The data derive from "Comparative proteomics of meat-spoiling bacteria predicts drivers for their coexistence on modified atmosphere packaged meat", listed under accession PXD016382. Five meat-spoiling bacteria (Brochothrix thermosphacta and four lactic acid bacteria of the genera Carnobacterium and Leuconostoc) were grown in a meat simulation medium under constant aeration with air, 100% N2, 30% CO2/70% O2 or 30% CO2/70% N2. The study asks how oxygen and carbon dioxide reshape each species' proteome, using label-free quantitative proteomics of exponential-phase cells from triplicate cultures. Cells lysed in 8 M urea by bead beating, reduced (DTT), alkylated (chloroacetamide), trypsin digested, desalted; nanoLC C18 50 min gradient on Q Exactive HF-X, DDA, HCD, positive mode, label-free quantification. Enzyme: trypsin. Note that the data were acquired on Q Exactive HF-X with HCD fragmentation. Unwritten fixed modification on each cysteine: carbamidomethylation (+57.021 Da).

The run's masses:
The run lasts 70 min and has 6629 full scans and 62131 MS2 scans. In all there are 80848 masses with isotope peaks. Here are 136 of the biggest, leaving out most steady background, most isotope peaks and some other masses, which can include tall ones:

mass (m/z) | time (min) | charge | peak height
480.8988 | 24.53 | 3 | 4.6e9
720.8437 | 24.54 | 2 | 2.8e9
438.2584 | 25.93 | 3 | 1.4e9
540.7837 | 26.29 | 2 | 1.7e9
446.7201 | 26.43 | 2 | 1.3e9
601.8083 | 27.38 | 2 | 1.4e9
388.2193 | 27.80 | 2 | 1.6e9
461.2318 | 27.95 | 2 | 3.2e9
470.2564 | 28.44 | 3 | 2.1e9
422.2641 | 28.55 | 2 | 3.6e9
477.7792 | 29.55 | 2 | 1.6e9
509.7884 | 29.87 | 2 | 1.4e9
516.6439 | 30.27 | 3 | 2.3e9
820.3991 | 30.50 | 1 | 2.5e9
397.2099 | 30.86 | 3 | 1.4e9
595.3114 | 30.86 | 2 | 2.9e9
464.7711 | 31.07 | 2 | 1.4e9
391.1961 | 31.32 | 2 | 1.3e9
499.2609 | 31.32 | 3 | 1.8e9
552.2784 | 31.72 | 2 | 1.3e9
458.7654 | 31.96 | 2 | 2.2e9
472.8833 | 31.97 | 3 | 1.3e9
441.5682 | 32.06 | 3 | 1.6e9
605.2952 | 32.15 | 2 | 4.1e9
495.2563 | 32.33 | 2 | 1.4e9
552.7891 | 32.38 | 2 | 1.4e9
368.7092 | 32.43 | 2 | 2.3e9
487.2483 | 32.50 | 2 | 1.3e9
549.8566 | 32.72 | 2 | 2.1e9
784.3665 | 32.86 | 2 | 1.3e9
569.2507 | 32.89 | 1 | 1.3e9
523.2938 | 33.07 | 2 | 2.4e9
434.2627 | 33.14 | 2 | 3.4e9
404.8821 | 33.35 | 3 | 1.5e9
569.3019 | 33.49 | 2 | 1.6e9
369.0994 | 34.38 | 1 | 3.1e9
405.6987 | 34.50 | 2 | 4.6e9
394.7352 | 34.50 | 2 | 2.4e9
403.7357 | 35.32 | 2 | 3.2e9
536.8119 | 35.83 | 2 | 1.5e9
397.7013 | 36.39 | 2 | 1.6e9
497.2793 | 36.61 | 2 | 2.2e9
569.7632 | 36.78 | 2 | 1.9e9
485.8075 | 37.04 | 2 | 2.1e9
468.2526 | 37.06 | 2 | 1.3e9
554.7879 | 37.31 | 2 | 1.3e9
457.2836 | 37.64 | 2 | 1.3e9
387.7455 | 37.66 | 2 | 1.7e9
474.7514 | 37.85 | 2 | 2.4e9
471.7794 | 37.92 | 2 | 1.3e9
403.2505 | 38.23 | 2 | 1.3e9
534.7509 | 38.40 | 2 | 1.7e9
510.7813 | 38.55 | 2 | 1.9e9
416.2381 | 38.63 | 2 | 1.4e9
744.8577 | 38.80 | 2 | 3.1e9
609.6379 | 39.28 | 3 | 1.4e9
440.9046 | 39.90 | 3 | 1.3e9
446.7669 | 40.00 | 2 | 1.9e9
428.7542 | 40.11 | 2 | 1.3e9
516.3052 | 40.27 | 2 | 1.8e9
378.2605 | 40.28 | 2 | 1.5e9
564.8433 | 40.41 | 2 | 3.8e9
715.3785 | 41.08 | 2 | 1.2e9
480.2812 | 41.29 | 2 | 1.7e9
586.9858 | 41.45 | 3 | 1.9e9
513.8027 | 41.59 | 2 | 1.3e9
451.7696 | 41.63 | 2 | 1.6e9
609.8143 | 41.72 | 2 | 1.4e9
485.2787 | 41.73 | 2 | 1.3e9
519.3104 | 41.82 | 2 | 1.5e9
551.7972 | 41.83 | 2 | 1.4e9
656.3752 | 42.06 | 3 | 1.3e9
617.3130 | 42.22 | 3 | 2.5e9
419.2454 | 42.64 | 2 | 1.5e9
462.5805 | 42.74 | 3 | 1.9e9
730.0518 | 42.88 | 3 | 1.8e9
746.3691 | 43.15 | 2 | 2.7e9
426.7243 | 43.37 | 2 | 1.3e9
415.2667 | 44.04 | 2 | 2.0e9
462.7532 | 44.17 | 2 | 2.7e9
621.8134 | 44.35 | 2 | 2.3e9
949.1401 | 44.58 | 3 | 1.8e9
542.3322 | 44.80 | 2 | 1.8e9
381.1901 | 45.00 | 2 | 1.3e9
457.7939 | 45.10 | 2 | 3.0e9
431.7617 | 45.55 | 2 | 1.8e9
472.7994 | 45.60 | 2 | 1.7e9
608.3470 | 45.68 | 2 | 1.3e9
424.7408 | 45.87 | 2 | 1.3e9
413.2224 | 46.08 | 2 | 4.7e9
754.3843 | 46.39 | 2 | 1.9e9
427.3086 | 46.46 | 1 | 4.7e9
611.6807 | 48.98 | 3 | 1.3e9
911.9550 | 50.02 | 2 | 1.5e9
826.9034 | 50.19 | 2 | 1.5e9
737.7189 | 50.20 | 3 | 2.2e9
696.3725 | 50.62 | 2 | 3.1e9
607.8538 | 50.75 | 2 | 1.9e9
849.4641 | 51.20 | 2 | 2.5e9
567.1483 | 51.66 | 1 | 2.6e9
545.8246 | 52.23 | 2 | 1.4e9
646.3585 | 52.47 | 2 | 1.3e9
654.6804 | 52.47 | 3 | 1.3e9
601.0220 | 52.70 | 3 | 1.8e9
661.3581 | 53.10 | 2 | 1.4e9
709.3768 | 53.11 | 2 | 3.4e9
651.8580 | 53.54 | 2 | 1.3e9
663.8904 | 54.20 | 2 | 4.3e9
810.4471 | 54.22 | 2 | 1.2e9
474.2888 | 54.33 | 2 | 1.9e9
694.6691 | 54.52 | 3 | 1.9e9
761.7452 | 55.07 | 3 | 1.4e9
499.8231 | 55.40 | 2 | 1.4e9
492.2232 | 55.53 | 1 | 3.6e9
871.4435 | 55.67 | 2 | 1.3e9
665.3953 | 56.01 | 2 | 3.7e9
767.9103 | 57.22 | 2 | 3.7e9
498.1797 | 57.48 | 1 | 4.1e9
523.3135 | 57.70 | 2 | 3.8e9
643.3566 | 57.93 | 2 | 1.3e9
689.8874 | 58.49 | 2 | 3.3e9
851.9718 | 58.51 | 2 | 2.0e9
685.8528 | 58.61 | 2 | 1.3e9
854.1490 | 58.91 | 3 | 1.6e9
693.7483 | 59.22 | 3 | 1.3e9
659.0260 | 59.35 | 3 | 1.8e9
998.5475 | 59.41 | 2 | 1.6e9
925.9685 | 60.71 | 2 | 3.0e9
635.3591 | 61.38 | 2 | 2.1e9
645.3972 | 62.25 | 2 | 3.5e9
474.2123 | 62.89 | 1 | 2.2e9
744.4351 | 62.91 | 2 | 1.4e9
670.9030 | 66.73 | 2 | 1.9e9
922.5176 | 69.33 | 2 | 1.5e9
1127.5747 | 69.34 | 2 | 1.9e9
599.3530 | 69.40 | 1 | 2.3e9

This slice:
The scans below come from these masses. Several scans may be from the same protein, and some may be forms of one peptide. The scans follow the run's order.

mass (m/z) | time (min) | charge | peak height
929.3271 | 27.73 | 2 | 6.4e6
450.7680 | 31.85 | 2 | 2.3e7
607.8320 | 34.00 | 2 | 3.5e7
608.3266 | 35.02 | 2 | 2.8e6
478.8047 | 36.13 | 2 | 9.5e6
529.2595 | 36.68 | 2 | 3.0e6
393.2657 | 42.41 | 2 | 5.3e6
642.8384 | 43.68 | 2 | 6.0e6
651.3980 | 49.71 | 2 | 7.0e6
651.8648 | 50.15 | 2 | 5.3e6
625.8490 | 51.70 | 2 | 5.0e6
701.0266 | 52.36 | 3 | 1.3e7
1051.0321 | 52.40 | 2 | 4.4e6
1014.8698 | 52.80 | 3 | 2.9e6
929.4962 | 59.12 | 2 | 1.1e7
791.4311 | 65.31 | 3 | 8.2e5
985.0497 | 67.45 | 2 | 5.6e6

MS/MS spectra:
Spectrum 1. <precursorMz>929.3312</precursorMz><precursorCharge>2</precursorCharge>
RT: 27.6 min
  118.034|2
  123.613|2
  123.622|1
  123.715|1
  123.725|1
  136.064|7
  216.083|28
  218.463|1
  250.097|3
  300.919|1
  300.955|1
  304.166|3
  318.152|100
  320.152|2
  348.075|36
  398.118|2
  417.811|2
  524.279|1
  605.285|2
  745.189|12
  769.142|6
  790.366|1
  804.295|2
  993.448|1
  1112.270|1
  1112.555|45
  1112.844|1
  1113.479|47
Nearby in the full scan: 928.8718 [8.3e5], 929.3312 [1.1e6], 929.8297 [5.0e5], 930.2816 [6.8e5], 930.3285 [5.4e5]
Peptide candidates: unassigned

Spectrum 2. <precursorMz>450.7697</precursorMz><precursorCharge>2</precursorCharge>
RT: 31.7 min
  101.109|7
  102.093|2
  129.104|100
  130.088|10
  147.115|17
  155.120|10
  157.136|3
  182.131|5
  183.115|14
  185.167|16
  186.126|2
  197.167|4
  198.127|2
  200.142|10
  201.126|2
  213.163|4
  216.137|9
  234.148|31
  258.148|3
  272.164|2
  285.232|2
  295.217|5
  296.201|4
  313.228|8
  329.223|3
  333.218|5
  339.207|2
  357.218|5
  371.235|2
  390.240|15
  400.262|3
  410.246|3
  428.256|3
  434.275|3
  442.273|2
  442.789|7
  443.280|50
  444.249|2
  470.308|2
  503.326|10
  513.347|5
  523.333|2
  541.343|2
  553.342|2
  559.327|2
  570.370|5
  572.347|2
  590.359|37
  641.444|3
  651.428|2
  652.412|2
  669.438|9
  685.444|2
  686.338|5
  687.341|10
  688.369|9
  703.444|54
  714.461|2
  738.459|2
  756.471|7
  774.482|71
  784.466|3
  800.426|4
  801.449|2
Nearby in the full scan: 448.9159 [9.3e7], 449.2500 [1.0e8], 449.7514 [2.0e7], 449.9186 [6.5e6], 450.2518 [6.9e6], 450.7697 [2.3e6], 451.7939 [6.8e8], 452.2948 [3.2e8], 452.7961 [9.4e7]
Peptide candidates: {"VIEINNAK": "90%"}
Labelled peaks:
147.115 → y(1)+
559.327 → y(5)+
688.369 → y(6)+
213.163 → b(2)+
129.104 → y(1)-H2O+
130.088 → y(1)-NH3+
200.142 → y(2)-H2O+
201.126 → y(2)-NH3+
185.167 → a(2)+
101.109 → imm(K)

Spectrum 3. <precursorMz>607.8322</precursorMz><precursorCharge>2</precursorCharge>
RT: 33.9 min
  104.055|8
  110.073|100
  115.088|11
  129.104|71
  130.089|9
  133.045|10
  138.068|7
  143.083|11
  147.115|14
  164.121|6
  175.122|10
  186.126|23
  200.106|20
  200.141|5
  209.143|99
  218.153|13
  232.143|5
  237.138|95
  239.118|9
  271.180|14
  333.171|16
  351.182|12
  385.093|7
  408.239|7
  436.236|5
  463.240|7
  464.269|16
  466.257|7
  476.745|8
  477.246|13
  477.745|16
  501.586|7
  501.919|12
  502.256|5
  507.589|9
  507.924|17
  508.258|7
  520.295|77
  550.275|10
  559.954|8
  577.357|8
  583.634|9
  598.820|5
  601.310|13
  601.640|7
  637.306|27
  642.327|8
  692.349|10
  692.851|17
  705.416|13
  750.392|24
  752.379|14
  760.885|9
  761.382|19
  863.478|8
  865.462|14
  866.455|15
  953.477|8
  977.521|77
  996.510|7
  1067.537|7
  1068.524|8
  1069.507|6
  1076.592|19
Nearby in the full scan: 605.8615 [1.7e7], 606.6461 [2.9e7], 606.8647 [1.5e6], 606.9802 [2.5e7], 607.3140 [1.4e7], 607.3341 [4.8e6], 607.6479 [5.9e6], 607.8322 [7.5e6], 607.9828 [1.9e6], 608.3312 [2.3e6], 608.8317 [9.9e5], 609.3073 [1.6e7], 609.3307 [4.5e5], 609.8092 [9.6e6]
Peptide candidates: {"HVNIISSGGMAK at M+1": "99%"}
Labelled peaks:
147.115 → y(1)+
218.153 → y(2)+
463.240 → y(5)+
550.275 → y(6)+
637.306 → y(7)+
750.392 → y(8)+
863.478 → y(9)+
977.521 → y(10)+
1076.592 → y(11)+
237.138 → b(2)+
351.182 → b(3)+
464.269 → b(4)+
577.357 → b(5)+
865.462 → b(9)+
996.510 → b(10)+
1067.537 → b(11)+
129.104 → y(1)-H2O+
130.089 → y(1)-NH3+
200.141 → y(2)-H2O+
333.171 → b(3)-H2O+
209.143 → a(2)+
598.820 → precursor-NH3++
104.055 → imm(M)
110.073 → imm(H)

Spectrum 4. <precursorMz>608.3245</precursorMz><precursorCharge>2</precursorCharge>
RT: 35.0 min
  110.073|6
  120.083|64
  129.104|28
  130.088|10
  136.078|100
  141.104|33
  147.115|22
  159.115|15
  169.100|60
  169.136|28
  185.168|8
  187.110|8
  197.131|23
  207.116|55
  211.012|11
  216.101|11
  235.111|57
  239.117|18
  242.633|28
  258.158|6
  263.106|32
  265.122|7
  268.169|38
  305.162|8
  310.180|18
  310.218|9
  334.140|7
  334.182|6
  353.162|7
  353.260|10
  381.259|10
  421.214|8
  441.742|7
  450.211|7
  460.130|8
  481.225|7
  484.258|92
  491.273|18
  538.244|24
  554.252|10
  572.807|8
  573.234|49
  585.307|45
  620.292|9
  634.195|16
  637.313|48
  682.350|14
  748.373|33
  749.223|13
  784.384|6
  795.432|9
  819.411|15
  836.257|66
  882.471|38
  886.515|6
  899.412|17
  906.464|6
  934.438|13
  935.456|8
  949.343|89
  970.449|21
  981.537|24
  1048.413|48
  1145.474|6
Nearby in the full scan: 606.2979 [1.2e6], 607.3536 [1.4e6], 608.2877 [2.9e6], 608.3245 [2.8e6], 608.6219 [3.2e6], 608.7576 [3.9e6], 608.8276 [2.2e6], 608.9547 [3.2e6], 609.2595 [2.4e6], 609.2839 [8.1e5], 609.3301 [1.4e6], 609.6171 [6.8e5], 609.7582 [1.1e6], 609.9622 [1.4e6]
Peptide candidates: {"AYVSIKDEYK": "99%"}
Labelled peaks:
147.115 → y(1)+
310.180 → y(2)+
554.252 → y(4)+
682.350 → y(5)+
795.432 → y(6)+
882.471 → y(7)+
441.742 → y(7)++
981.537 → y(8)+
491.273 → y(8)++
572.807 → y(9)++
235.111 → b(2)+
334.182 → b(3)+
421.214 → b(4)+
906.464 → b(8)+
129.104 → y(1)-H2O+
130.088 → y(1)-NH3+
207.116 → a(2)+
136.078 → imm(Y)

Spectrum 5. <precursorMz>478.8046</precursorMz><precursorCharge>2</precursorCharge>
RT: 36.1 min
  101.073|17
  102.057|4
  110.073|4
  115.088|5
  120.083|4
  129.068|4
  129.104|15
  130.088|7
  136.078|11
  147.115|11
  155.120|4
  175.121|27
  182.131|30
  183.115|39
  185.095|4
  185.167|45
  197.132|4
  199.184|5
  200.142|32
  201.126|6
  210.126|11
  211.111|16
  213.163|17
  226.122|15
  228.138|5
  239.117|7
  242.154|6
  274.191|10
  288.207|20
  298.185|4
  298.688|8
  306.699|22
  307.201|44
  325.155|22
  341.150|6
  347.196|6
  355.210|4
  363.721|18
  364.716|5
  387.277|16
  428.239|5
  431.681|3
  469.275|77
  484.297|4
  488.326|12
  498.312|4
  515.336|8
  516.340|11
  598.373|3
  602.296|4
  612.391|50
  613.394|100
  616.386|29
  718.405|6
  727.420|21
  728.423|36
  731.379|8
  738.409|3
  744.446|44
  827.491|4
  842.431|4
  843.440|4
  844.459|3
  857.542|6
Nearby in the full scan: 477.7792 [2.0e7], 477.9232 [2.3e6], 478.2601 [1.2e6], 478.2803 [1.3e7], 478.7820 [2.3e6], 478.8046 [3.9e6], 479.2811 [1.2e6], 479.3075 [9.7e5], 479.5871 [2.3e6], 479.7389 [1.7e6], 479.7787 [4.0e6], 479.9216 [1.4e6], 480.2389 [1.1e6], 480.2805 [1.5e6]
Peptide candidates: {"VLQQTIVR": "99%"}
Labelled peaks:
175.121 → y(1)+
274.191 → y(2)+
387.277 → y(3)+
488.326 → y(4)+
616.386 → y(5)+
744.446 → y(6)+
213.163 → b(2)+
598.373 → y(5)-H2O+
727.420 → y(6)-NH3+
363.721 → y(6)-H2O++
185.167 → a(2)+
101.073 → imm(Q)

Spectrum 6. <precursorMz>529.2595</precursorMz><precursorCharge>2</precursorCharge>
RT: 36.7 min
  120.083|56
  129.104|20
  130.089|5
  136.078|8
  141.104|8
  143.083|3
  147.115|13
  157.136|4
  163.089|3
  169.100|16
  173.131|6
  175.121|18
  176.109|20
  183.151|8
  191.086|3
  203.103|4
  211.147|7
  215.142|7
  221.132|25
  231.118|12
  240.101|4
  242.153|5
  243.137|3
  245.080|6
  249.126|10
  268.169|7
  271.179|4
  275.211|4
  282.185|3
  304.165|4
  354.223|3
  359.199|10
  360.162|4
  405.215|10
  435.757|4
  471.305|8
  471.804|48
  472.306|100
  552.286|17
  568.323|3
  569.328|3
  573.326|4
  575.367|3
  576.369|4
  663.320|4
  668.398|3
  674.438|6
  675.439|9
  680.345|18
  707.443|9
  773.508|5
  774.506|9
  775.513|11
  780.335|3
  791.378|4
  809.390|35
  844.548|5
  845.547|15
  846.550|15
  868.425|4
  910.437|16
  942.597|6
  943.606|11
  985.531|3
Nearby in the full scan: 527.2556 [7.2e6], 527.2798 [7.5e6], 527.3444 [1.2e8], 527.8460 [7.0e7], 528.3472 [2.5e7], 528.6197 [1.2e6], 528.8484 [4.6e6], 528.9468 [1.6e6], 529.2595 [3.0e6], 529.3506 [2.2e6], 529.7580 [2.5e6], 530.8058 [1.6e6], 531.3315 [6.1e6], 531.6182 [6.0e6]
Peptide candidates: {"FTEQFTER": "99%"}
Labelled peaks:
175.121 → y(1)+
304.165 → y(2)+
405.215 → y(3)+
552.286 → y(4)+
680.345 → y(5)+
809.390 → y(6)+
910.437 → y(7)+
249.126 → b(2)+
663.320 → y(5)-NH3+
791.378 → y(6)-H2O+
231.118 → b(2)-H2O+
360.162 → b(3)-H2O+
221.132 → a(2)+
120.083 → imm(F)

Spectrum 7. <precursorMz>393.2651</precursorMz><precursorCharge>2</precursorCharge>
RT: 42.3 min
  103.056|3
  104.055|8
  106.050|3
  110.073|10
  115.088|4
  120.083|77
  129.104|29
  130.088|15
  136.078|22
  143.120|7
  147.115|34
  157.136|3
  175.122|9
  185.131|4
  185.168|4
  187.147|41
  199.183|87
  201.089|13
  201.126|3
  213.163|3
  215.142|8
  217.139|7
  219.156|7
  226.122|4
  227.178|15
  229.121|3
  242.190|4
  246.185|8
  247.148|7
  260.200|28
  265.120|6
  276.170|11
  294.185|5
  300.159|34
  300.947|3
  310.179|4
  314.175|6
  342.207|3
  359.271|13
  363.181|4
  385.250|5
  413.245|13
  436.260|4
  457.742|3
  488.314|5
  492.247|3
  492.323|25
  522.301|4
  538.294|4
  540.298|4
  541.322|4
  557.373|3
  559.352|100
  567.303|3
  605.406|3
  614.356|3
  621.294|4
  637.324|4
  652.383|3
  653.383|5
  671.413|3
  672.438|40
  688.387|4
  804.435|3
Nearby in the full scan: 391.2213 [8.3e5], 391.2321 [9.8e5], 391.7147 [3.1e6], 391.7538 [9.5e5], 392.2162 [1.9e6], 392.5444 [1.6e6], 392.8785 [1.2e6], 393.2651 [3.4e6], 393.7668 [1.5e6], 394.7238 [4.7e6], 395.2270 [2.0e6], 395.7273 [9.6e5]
Peptide candidates: {"IIAEVLK": "99%"}
Labelled peaks:
147.115 → y(1)+
260.200 → y(2)+
359.271 → y(3)+
488.314 → y(4)+
559.352 → y(5)+
672.438 → y(6)+
227.178 → b(2)+
129.104 → y(1)-H2O+
130.088 → y(1)-NH3+
242.190 → y(2)-H2O+
199.183 → a(2)+
157.136 → int. IA-CO
185.131 → int. IA
185.168 → int. VL-CO
201.089 → int. AE
201.126 → int. EV-CO
213.163 → int. VL
229.121 → int. EV
300.159 → int. AEV
314.175 → int. IAE
342.207 → int. EVL
413.245 → int. IAEV

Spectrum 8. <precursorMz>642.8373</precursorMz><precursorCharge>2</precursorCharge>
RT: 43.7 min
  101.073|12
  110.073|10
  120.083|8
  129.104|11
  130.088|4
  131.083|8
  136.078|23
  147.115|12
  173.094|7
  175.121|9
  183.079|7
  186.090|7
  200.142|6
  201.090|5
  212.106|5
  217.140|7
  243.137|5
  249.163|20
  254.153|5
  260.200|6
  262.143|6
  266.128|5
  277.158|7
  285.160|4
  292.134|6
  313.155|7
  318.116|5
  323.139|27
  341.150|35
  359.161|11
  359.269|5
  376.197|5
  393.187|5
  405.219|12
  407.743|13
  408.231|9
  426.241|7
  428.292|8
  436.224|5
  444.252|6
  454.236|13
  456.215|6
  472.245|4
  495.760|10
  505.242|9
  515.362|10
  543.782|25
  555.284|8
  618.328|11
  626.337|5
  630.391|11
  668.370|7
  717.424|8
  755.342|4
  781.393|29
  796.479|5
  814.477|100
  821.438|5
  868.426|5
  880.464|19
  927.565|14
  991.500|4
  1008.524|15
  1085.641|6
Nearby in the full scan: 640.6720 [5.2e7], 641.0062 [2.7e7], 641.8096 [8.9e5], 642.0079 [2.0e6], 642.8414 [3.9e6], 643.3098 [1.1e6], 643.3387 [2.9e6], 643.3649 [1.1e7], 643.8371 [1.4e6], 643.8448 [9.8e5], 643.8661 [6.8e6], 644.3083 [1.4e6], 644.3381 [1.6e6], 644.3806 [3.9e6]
Peptide candidates: {"LYQVYLENSR": "90%"}
Labelled peaks:
175.121 → y(1)+
376.197 → y(3)+
505.242 → y(4)+
618.328 → y(5)+
781.393 → y(6)+
880.464 → y(7)+
1008.524 → y(8)+
277.158 → b(2)+
405.219 → b(3)+
991.500 → y(8)-NH3+
495.760 → y(8)-H2O++
249.163 → a(2)+
101.073 → imm(Q)
136.078 → imm(Y)

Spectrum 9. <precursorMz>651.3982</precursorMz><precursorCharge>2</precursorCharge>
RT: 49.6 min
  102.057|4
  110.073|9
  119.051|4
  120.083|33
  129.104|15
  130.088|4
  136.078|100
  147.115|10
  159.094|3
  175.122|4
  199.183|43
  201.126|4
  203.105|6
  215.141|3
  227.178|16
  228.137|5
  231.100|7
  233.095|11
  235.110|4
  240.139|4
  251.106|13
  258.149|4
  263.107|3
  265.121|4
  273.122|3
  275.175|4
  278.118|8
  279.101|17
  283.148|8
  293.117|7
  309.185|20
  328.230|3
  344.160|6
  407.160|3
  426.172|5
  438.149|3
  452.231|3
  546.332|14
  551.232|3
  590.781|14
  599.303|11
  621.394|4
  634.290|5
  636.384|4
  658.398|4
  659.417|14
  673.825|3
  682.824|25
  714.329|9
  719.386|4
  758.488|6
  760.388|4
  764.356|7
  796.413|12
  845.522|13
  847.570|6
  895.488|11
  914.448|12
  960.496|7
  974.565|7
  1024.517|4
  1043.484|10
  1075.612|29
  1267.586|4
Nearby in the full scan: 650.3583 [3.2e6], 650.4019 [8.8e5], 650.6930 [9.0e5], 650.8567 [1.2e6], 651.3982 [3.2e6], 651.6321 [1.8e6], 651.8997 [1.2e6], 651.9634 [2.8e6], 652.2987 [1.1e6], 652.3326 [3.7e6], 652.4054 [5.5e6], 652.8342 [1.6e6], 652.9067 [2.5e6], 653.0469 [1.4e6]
Peptide candidates: {"LITESVIGTIQK": "99%"}
Labelled peaks:
147.115 → y(1)+
275.175 → y(2)+
546.332 → y(5)+
659.417 → y(6)+
758.488 → y(7)+
845.522 → y(8)+
974.565 → y(9)+
1075.612 → y(10)+
227.178 → b(2)+
328.230 → b(3)+
129.104 → y(1)-H2O+
130.088 → y(1)-NH3+
258.149 → y(2)-NH3+
199.183 → a(2)+
102.057 → imm(E)
Further peaks fit a co-eluting peptide: YDFYPSHESIDFYNR (3+), giving y(1)+ 175.122, b(2)+ 279.101, b(3)+ 426.172, y(3)+ 452.231, y(4)+ 599.303, y(5)+ 714.329, y(7)+ 914.448, y(10)+ 1267.586

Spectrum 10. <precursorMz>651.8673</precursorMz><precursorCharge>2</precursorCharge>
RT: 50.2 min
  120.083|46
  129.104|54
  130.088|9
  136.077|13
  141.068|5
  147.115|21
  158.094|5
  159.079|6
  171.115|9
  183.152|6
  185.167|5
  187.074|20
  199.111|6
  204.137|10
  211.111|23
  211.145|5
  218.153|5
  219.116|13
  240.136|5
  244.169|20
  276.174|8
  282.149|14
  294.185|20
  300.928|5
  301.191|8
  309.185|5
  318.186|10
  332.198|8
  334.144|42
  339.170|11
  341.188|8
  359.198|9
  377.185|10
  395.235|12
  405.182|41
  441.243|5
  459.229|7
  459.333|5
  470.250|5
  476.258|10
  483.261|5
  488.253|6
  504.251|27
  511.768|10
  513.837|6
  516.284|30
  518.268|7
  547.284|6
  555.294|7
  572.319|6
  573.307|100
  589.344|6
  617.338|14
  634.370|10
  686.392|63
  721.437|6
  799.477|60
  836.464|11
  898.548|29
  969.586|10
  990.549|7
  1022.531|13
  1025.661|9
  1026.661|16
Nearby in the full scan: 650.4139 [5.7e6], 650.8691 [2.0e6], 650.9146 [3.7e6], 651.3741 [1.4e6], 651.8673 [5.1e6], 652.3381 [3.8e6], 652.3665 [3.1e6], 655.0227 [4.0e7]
Peptide candidates: {"GEFAVIIGPSGAGK": "75%", "GEFAVILGPSGAGK": "25%"}
The sequence fits with Ile and with Leu.
Labelled peaks (first sequence):
147.115 → y(1)+
204.137 → y(2)+
332.198 → y(4)+
516.284 → y(6)+
573.307 → y(7)+
686.392 → y(8)+
799.477 → y(9)+
898.548 → y(10)+
969.586 → y(11)+
187.074 → b(2)+
334.144 → b(3)+
405.182 → b(4)+
504.251 → b(5)+
617.338 → b(6)+
129.104 → y(1)-H2O+
130.088 → y(1)-NH3+
555.294 → y(7)-H2O+
159.079 → a(2)+
377.185 → a(4)+
476.258 → a(5)+
589.344 → a(6)+
171.115 → int. AV
219.116 → int. FA
318.186 → int. FAV
120.083 → imm(F)

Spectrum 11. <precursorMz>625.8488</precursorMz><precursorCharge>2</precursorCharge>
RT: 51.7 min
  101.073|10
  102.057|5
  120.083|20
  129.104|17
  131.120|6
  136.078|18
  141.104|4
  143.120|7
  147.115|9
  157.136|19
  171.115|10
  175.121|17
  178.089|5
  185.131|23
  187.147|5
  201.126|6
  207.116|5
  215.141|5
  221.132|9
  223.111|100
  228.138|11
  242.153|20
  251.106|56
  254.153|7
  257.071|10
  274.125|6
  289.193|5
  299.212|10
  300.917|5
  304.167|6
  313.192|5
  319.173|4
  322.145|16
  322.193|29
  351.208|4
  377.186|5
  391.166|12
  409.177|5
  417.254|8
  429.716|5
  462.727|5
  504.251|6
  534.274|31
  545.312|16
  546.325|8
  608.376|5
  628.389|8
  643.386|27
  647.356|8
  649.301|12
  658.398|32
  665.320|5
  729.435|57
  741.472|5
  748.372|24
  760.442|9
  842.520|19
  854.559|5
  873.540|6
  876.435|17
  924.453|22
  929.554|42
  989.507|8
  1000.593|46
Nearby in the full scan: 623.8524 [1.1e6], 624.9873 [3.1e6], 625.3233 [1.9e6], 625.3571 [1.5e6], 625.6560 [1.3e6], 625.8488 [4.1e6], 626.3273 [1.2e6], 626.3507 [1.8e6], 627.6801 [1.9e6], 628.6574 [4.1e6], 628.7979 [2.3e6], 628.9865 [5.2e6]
Peptide candidates: {"SYASLALQLER": "99%"}
Labelled peaks:
175.121 → y(1)+
304.167 → y(2)+
417.254 → y(3)+
545.312 → y(4)+
658.398 → y(5)+
729.435 → y(6)+
842.520 → y(7)+
929.554 → y(8)+
1000.593 → y(9)+
251.106 → b(2)+
322.145 → b(3)+
409.177 → b(4)+
391.166 → b(4)-H2O+
504.251 → b(5)-H2O+
223.111 → a(2)+
157.136 → int. LA-CO
185.131 → int. LA
201.126 → int. SL
242.153 → int. LQ
313.192 → int. ALQ
101.073 → imm(Q)
102.057 → imm(E)
136.078 → imm(Y)

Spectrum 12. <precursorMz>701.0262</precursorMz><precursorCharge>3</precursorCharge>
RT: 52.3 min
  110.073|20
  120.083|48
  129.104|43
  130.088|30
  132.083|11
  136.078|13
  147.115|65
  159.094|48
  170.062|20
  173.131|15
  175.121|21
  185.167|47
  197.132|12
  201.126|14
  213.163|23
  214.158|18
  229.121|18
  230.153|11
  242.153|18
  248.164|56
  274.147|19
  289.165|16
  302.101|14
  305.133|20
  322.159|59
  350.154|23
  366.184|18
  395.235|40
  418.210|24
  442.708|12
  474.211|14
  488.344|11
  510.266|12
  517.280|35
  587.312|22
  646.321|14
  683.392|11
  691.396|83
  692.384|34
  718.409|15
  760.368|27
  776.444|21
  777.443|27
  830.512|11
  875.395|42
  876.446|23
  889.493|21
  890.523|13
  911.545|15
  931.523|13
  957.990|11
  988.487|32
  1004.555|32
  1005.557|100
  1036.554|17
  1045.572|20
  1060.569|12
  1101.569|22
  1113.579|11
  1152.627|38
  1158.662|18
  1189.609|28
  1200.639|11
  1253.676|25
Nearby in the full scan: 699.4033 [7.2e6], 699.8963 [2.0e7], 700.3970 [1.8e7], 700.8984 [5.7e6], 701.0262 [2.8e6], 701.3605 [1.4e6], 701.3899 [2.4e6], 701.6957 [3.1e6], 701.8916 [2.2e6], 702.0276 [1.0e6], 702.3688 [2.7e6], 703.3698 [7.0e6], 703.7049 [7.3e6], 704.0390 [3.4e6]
Peptide candidates: {"WYLAEHTVLLDNEVENR": "99%"}
Labelled peaks:
175.121 → y(1)+
289.165 → y(2)+
418.210 → y(3)+
517.280 → y(4)+
646.321 → y(5)+
760.368 → y(6)+
875.395 → y(7)+
988.487 → y(8)+
1101.569 → y(9)+
1200.639 → y(10)+
957.990 → y(16)++
350.154 → b(2)+
1113.579 → b(9)+
322.159 → a(2)+
110.073 → imm(H)
136.078 → imm(Y)
159.094 → imm(W)
Further peaks fit a co-eluting peptide: RLTYLELDFTK (2+), giving y(1)+ 147.115, y(2)+ 248.164, y(3)+ 395.235, y(4)+ 510.266, b(6)+ 776.444, b(8)+ 1004.555

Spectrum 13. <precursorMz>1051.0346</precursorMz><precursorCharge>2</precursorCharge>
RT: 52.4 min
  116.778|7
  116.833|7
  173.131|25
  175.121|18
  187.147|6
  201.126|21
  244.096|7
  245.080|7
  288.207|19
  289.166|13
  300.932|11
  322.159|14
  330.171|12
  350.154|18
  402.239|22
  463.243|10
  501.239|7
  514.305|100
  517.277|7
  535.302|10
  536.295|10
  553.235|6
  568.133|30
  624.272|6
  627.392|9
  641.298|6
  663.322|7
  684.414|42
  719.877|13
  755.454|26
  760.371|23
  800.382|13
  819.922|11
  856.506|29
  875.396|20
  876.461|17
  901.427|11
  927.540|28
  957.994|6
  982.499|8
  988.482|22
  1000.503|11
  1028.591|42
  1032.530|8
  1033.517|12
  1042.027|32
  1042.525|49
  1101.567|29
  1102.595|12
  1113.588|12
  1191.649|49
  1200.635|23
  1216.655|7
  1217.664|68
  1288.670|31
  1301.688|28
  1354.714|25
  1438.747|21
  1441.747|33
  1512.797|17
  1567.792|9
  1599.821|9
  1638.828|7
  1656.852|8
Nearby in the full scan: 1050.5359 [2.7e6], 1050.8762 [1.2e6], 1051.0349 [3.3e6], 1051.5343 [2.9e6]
The same neutral mass as scan 12, in a different charge state and at about the same time. Recurring here: that scan's y(2)+, y(4)+, y(6)+, y(7)+, y(8)+, y(9)+, y(10)+ and y(16)++.
Peptide candidates: {"WYLAEHTVLLDNEVENR": "99%"}
Labelled peaks:
175.121 → y(1)+
289.166 → y(2)+
517.277 → y(4)+
760.371 → y(6)+
875.396 → y(7)+
988.482 → y(8)+
1101.567 → y(9)+
1200.635 → y(10)+
1301.688 → y(11)+
1438.747 → y(12)+
719.877 → y(12)++
1567.792 → y(13)+
1638.828 → y(14)+
819.922 → y(14)++
876.461 → y(15)++
957.994 → y(16)++
350.154 → b(2)+
463.243 → b(3)+
663.322 → b(5)+
800.382 → b(6)+
901.427 → b(7)+
1000.503 → b(8)+
1113.588 → b(9)+
982.499 → b(8)-H2O+
322.159 → a(2)+
1042.027 → precursor-H2O++
1042.525 → precursor-NH3++

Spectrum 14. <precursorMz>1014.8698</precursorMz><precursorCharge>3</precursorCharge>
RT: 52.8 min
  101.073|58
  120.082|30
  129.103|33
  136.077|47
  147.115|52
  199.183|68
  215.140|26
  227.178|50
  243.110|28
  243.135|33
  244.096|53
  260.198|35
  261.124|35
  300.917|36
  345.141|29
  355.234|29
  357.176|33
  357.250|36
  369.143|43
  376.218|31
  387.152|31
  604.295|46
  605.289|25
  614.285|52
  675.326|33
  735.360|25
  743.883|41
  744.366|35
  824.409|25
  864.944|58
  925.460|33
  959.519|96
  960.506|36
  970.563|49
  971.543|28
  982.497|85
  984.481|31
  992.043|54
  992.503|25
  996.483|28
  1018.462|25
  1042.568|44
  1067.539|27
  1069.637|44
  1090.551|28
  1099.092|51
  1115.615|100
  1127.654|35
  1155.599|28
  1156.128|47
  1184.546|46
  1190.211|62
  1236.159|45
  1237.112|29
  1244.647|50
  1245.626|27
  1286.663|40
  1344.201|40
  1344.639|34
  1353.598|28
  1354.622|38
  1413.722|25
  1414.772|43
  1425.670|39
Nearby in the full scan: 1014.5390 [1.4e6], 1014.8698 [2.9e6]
Peptide candidates: {"LLQDTCLNTGTTVIVITHN[+0.9840]SAIAPM[+15.9949]ANR at M+1": "50%", "LLQDTCLNTGTTVIVITHNSAIAPM[+15.9949]ANR at M+2": "5%"}
A deamidated peptide is hard to tell from a heavier isotope of the unmodified one.
Labelled peaks (first sequence):
604.295 → y(5)+
675.326 → y(6)+
992.043 → y(19)++
1042.568 → y(20)++
1156.128 → y(22)++
1236.159 → y(23)++
1286.663 → y(24)++
1344.201 → y(25)++
227.178 → b(2)+
355.234 → b(3)+
199.183 → a(2)+
101.073 → imm(Q)

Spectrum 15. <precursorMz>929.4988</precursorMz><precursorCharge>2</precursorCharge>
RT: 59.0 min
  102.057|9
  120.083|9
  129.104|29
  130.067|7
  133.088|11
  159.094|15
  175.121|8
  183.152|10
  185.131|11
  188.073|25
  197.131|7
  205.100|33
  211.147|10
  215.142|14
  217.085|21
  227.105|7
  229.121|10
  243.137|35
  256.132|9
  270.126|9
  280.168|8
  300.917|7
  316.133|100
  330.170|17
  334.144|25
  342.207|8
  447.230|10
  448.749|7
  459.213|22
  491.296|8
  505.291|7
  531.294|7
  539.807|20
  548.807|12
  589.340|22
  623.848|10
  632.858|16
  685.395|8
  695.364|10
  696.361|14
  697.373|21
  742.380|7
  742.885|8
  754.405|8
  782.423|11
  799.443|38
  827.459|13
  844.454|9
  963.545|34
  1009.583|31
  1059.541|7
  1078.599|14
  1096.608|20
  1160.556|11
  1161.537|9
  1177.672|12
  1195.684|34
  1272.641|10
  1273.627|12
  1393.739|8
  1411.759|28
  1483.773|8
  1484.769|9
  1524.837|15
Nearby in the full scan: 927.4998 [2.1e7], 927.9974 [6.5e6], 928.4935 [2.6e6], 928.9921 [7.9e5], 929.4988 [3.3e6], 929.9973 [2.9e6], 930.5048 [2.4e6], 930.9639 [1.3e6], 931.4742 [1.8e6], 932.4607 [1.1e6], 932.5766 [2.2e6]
Peptide candidates: {"KVTLNENPLSVSEIEW": "99%"}
Labelled peaks:
205.100 → y(1)+
334.144 → y(2)+
447.230 → y(3)+
1059.541 → y(9)+
685.395 → b(6)+
799.443 → b(7)+
448.749 → b(8)++
1009.583 → b(9)+
505.291 → b(9)++
1096.608 → b(10)+
548.807 → b(10)++
1195.684 → b(11)+
1411.759 → b(13)+
1524.837 → b(14)+
827.459 → b(15)++
316.133 → y(2)-H2O+
211.147 → b(2)-NH3+
782.423 → b(7)-NH3+
1078.599 → b(10)-H2O+
539.807 → b(10)-H2O++
1177.672 → b(11)-H2O+
589.340 → b(11)-H2O++
632.858 → b(12)-H2O++
1393.739 → b(13)-H2O+
697.373 → b(13)-H2O++
754.405 → b(14)-NH3++
197.131 → int. TL-H2O
215.142 → int. TL
217.085 → int. SE
243.137 → int. EI
330.170 → int. SEI
459.213 → int. SEIE
102.057 → imm(E)
159.094 → imm(W)

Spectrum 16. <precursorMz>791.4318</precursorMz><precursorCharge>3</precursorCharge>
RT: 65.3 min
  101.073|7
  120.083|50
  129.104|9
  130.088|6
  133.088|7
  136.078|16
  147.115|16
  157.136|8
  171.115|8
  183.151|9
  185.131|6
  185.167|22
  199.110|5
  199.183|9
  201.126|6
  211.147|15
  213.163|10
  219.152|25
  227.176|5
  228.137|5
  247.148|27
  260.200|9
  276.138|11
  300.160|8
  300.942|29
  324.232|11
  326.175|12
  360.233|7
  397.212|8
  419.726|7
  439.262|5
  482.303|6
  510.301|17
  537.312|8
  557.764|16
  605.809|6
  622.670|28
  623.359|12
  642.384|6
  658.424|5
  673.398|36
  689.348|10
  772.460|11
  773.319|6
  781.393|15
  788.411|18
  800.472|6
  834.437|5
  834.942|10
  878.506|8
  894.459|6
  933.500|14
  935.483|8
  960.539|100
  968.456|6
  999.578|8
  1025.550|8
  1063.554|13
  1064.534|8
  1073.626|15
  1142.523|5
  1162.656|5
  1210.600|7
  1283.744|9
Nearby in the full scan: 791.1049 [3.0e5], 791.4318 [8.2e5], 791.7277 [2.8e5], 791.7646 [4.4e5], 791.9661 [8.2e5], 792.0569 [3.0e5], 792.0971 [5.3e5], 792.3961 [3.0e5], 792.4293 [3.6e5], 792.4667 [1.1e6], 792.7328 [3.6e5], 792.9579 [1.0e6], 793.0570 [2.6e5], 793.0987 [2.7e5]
Peptide candidates: {"RNDVGFVFQFYNLVPNLTTK": "90%"}
Labelled peaks:
147.115 → y(1)+
673.398 → y(6)+
772.460 → y(7)+
999.578 → y(9)+
1162.656 → y(10)+
136.078 → b(2)++
689.348 → b(6)+
788.411 → b(7)+
935.483 → b(8)+
1063.554 → b(9)+
1210.600 → b(10)+
605.809 → b(10)++
129.104 → y(1)-H2O+
130.088 → y(1)-NH3+
101.073 → imm(Q)
120.083 → imm(F)
Further peaks fit a co-eluting peptide: AIDPIIPLSLFNNR (2+), giving b(2)+ 185.131, b(3)+ 300.160, b(4)+ 397.212, y(8)+ 960.539, y(9)+ 1073.626

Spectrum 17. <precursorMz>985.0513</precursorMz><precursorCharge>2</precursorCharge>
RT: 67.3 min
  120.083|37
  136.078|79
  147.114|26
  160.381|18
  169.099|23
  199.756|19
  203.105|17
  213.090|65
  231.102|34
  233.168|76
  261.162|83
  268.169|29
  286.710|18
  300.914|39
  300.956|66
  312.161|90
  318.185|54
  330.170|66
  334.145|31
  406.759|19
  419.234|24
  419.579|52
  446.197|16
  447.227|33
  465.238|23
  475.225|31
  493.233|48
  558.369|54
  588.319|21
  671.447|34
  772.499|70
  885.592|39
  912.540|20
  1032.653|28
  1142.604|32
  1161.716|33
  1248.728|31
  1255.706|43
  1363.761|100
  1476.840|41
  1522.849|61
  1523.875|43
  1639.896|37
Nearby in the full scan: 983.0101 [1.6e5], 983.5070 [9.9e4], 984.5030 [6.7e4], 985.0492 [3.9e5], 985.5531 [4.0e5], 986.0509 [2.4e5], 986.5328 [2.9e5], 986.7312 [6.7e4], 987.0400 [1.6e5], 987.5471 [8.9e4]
Peptide candidates: {"ETVYIDSEFITLGQLLK": "90%"}
Labelled peaks:
147.114 → y(1)+
558.369 → y(5)+
671.447 → y(6)+
772.499 → y(7)+
885.592 → y(8)+
1032.653 → y(9)+
1248.728 → y(11)+
1363.761 → y(12)+
1476.840 → y(13)+
1639.896 → y(14)+
231.102 → b(2)+
330.170 → b(3)+
493.233 → b(4)+
213.090 → b(2)-H2O+
312.161 → b(3)-H2O+
475.225 → b(4)-H2O+
203.105 → a(2)+
465.238 → a(4)+
233.168 → int. FI-CO
261.162 → int. FI
120.083 → imm(F)
136.078 → imm(Y)

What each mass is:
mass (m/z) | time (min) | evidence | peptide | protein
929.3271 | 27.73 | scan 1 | unknown | -
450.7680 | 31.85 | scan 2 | VIEINNAK | ABC transporter ATP-binding protein (A0AAW9JYH0)
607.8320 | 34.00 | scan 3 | HVNIISSGGMAK at M+1 | yaaA
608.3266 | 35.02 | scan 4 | AYVSIKDEYK | ABC transporter ATP-binding protein (A0AAW9JYH0)
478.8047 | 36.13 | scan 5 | VLQQTIVR | Na+/H+ antiporter (A0AAW9K1A9)
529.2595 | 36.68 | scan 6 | FTEQFTER | Na+/H+ antiporter (A0AAW9K1A9)
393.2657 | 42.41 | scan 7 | IIAEVLK | Na+/H+ antiporter (A0AAW9K1A9)
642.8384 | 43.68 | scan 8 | LYQVYLENSR | Na+/H+ antiporter (A0AAW9K1A9)
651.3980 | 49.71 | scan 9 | LITESVIGTIQK | Na+/H+ antiporter (A0AAW9K1A9)
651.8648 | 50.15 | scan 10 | GEFAVIIGPSGAGK (I or L uncertain) | ABC transporter ATP-binding protein (A0AAW9JYH0)
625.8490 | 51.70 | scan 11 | SYASLALQLER | Na+/H+ antiporter (A0AAW9K1A9)
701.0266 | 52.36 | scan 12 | WYLAEHTVLLDNEVENR | yaaA
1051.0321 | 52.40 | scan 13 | WYLAEHTVLLDNEVENR | yaaA
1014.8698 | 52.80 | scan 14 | LLQDTCLNTGTTVIVITHN[+0.9840]SAIAPM[+15.9949]ANR at M+1 (uncertain) | ABC transporter ATP-binding protein (A0AAW9JYH0), if the peptide is right
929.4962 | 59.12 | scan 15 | KVTLNENPLSVSEIEW | ABC transporter ATP-binding protein (A0AAW9JYH0)
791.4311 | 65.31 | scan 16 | RNDVGFVFQFYNLVPNLTTK | ABC transporter ATP-binding protein (A0AAW9JYH0)
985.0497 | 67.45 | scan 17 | ETVYIDSEFITLGQLLK | yaaA

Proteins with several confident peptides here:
- Scans 2, 4, 10, 15 and 16: 5 peptides of ABC transporter ATP-binding protein (RAK27_01075, A0AAW9JYH0). These scans cover residues 2-11, 33-46, 84-103, 208-215 and 218-233 of its 233 residues. Scan 14 may belong here too.
- Scans 3, 12, 13 and 17: 3 peptides of S4 domain-containing protein YaaA (yaaA, A0AAW9JVV7). These scans cover residues 3-48 of its 80 residues.
- Scans 5, 6, 7, 8, 9 and 11: 6 peptides of Na+/H+ antiporter (RAK27_06485, A0AAW9K1A9). These scans cover residues 451-458, 497-503, 529-538, 570-577, 598-609 and 646-656 of its 691 residues.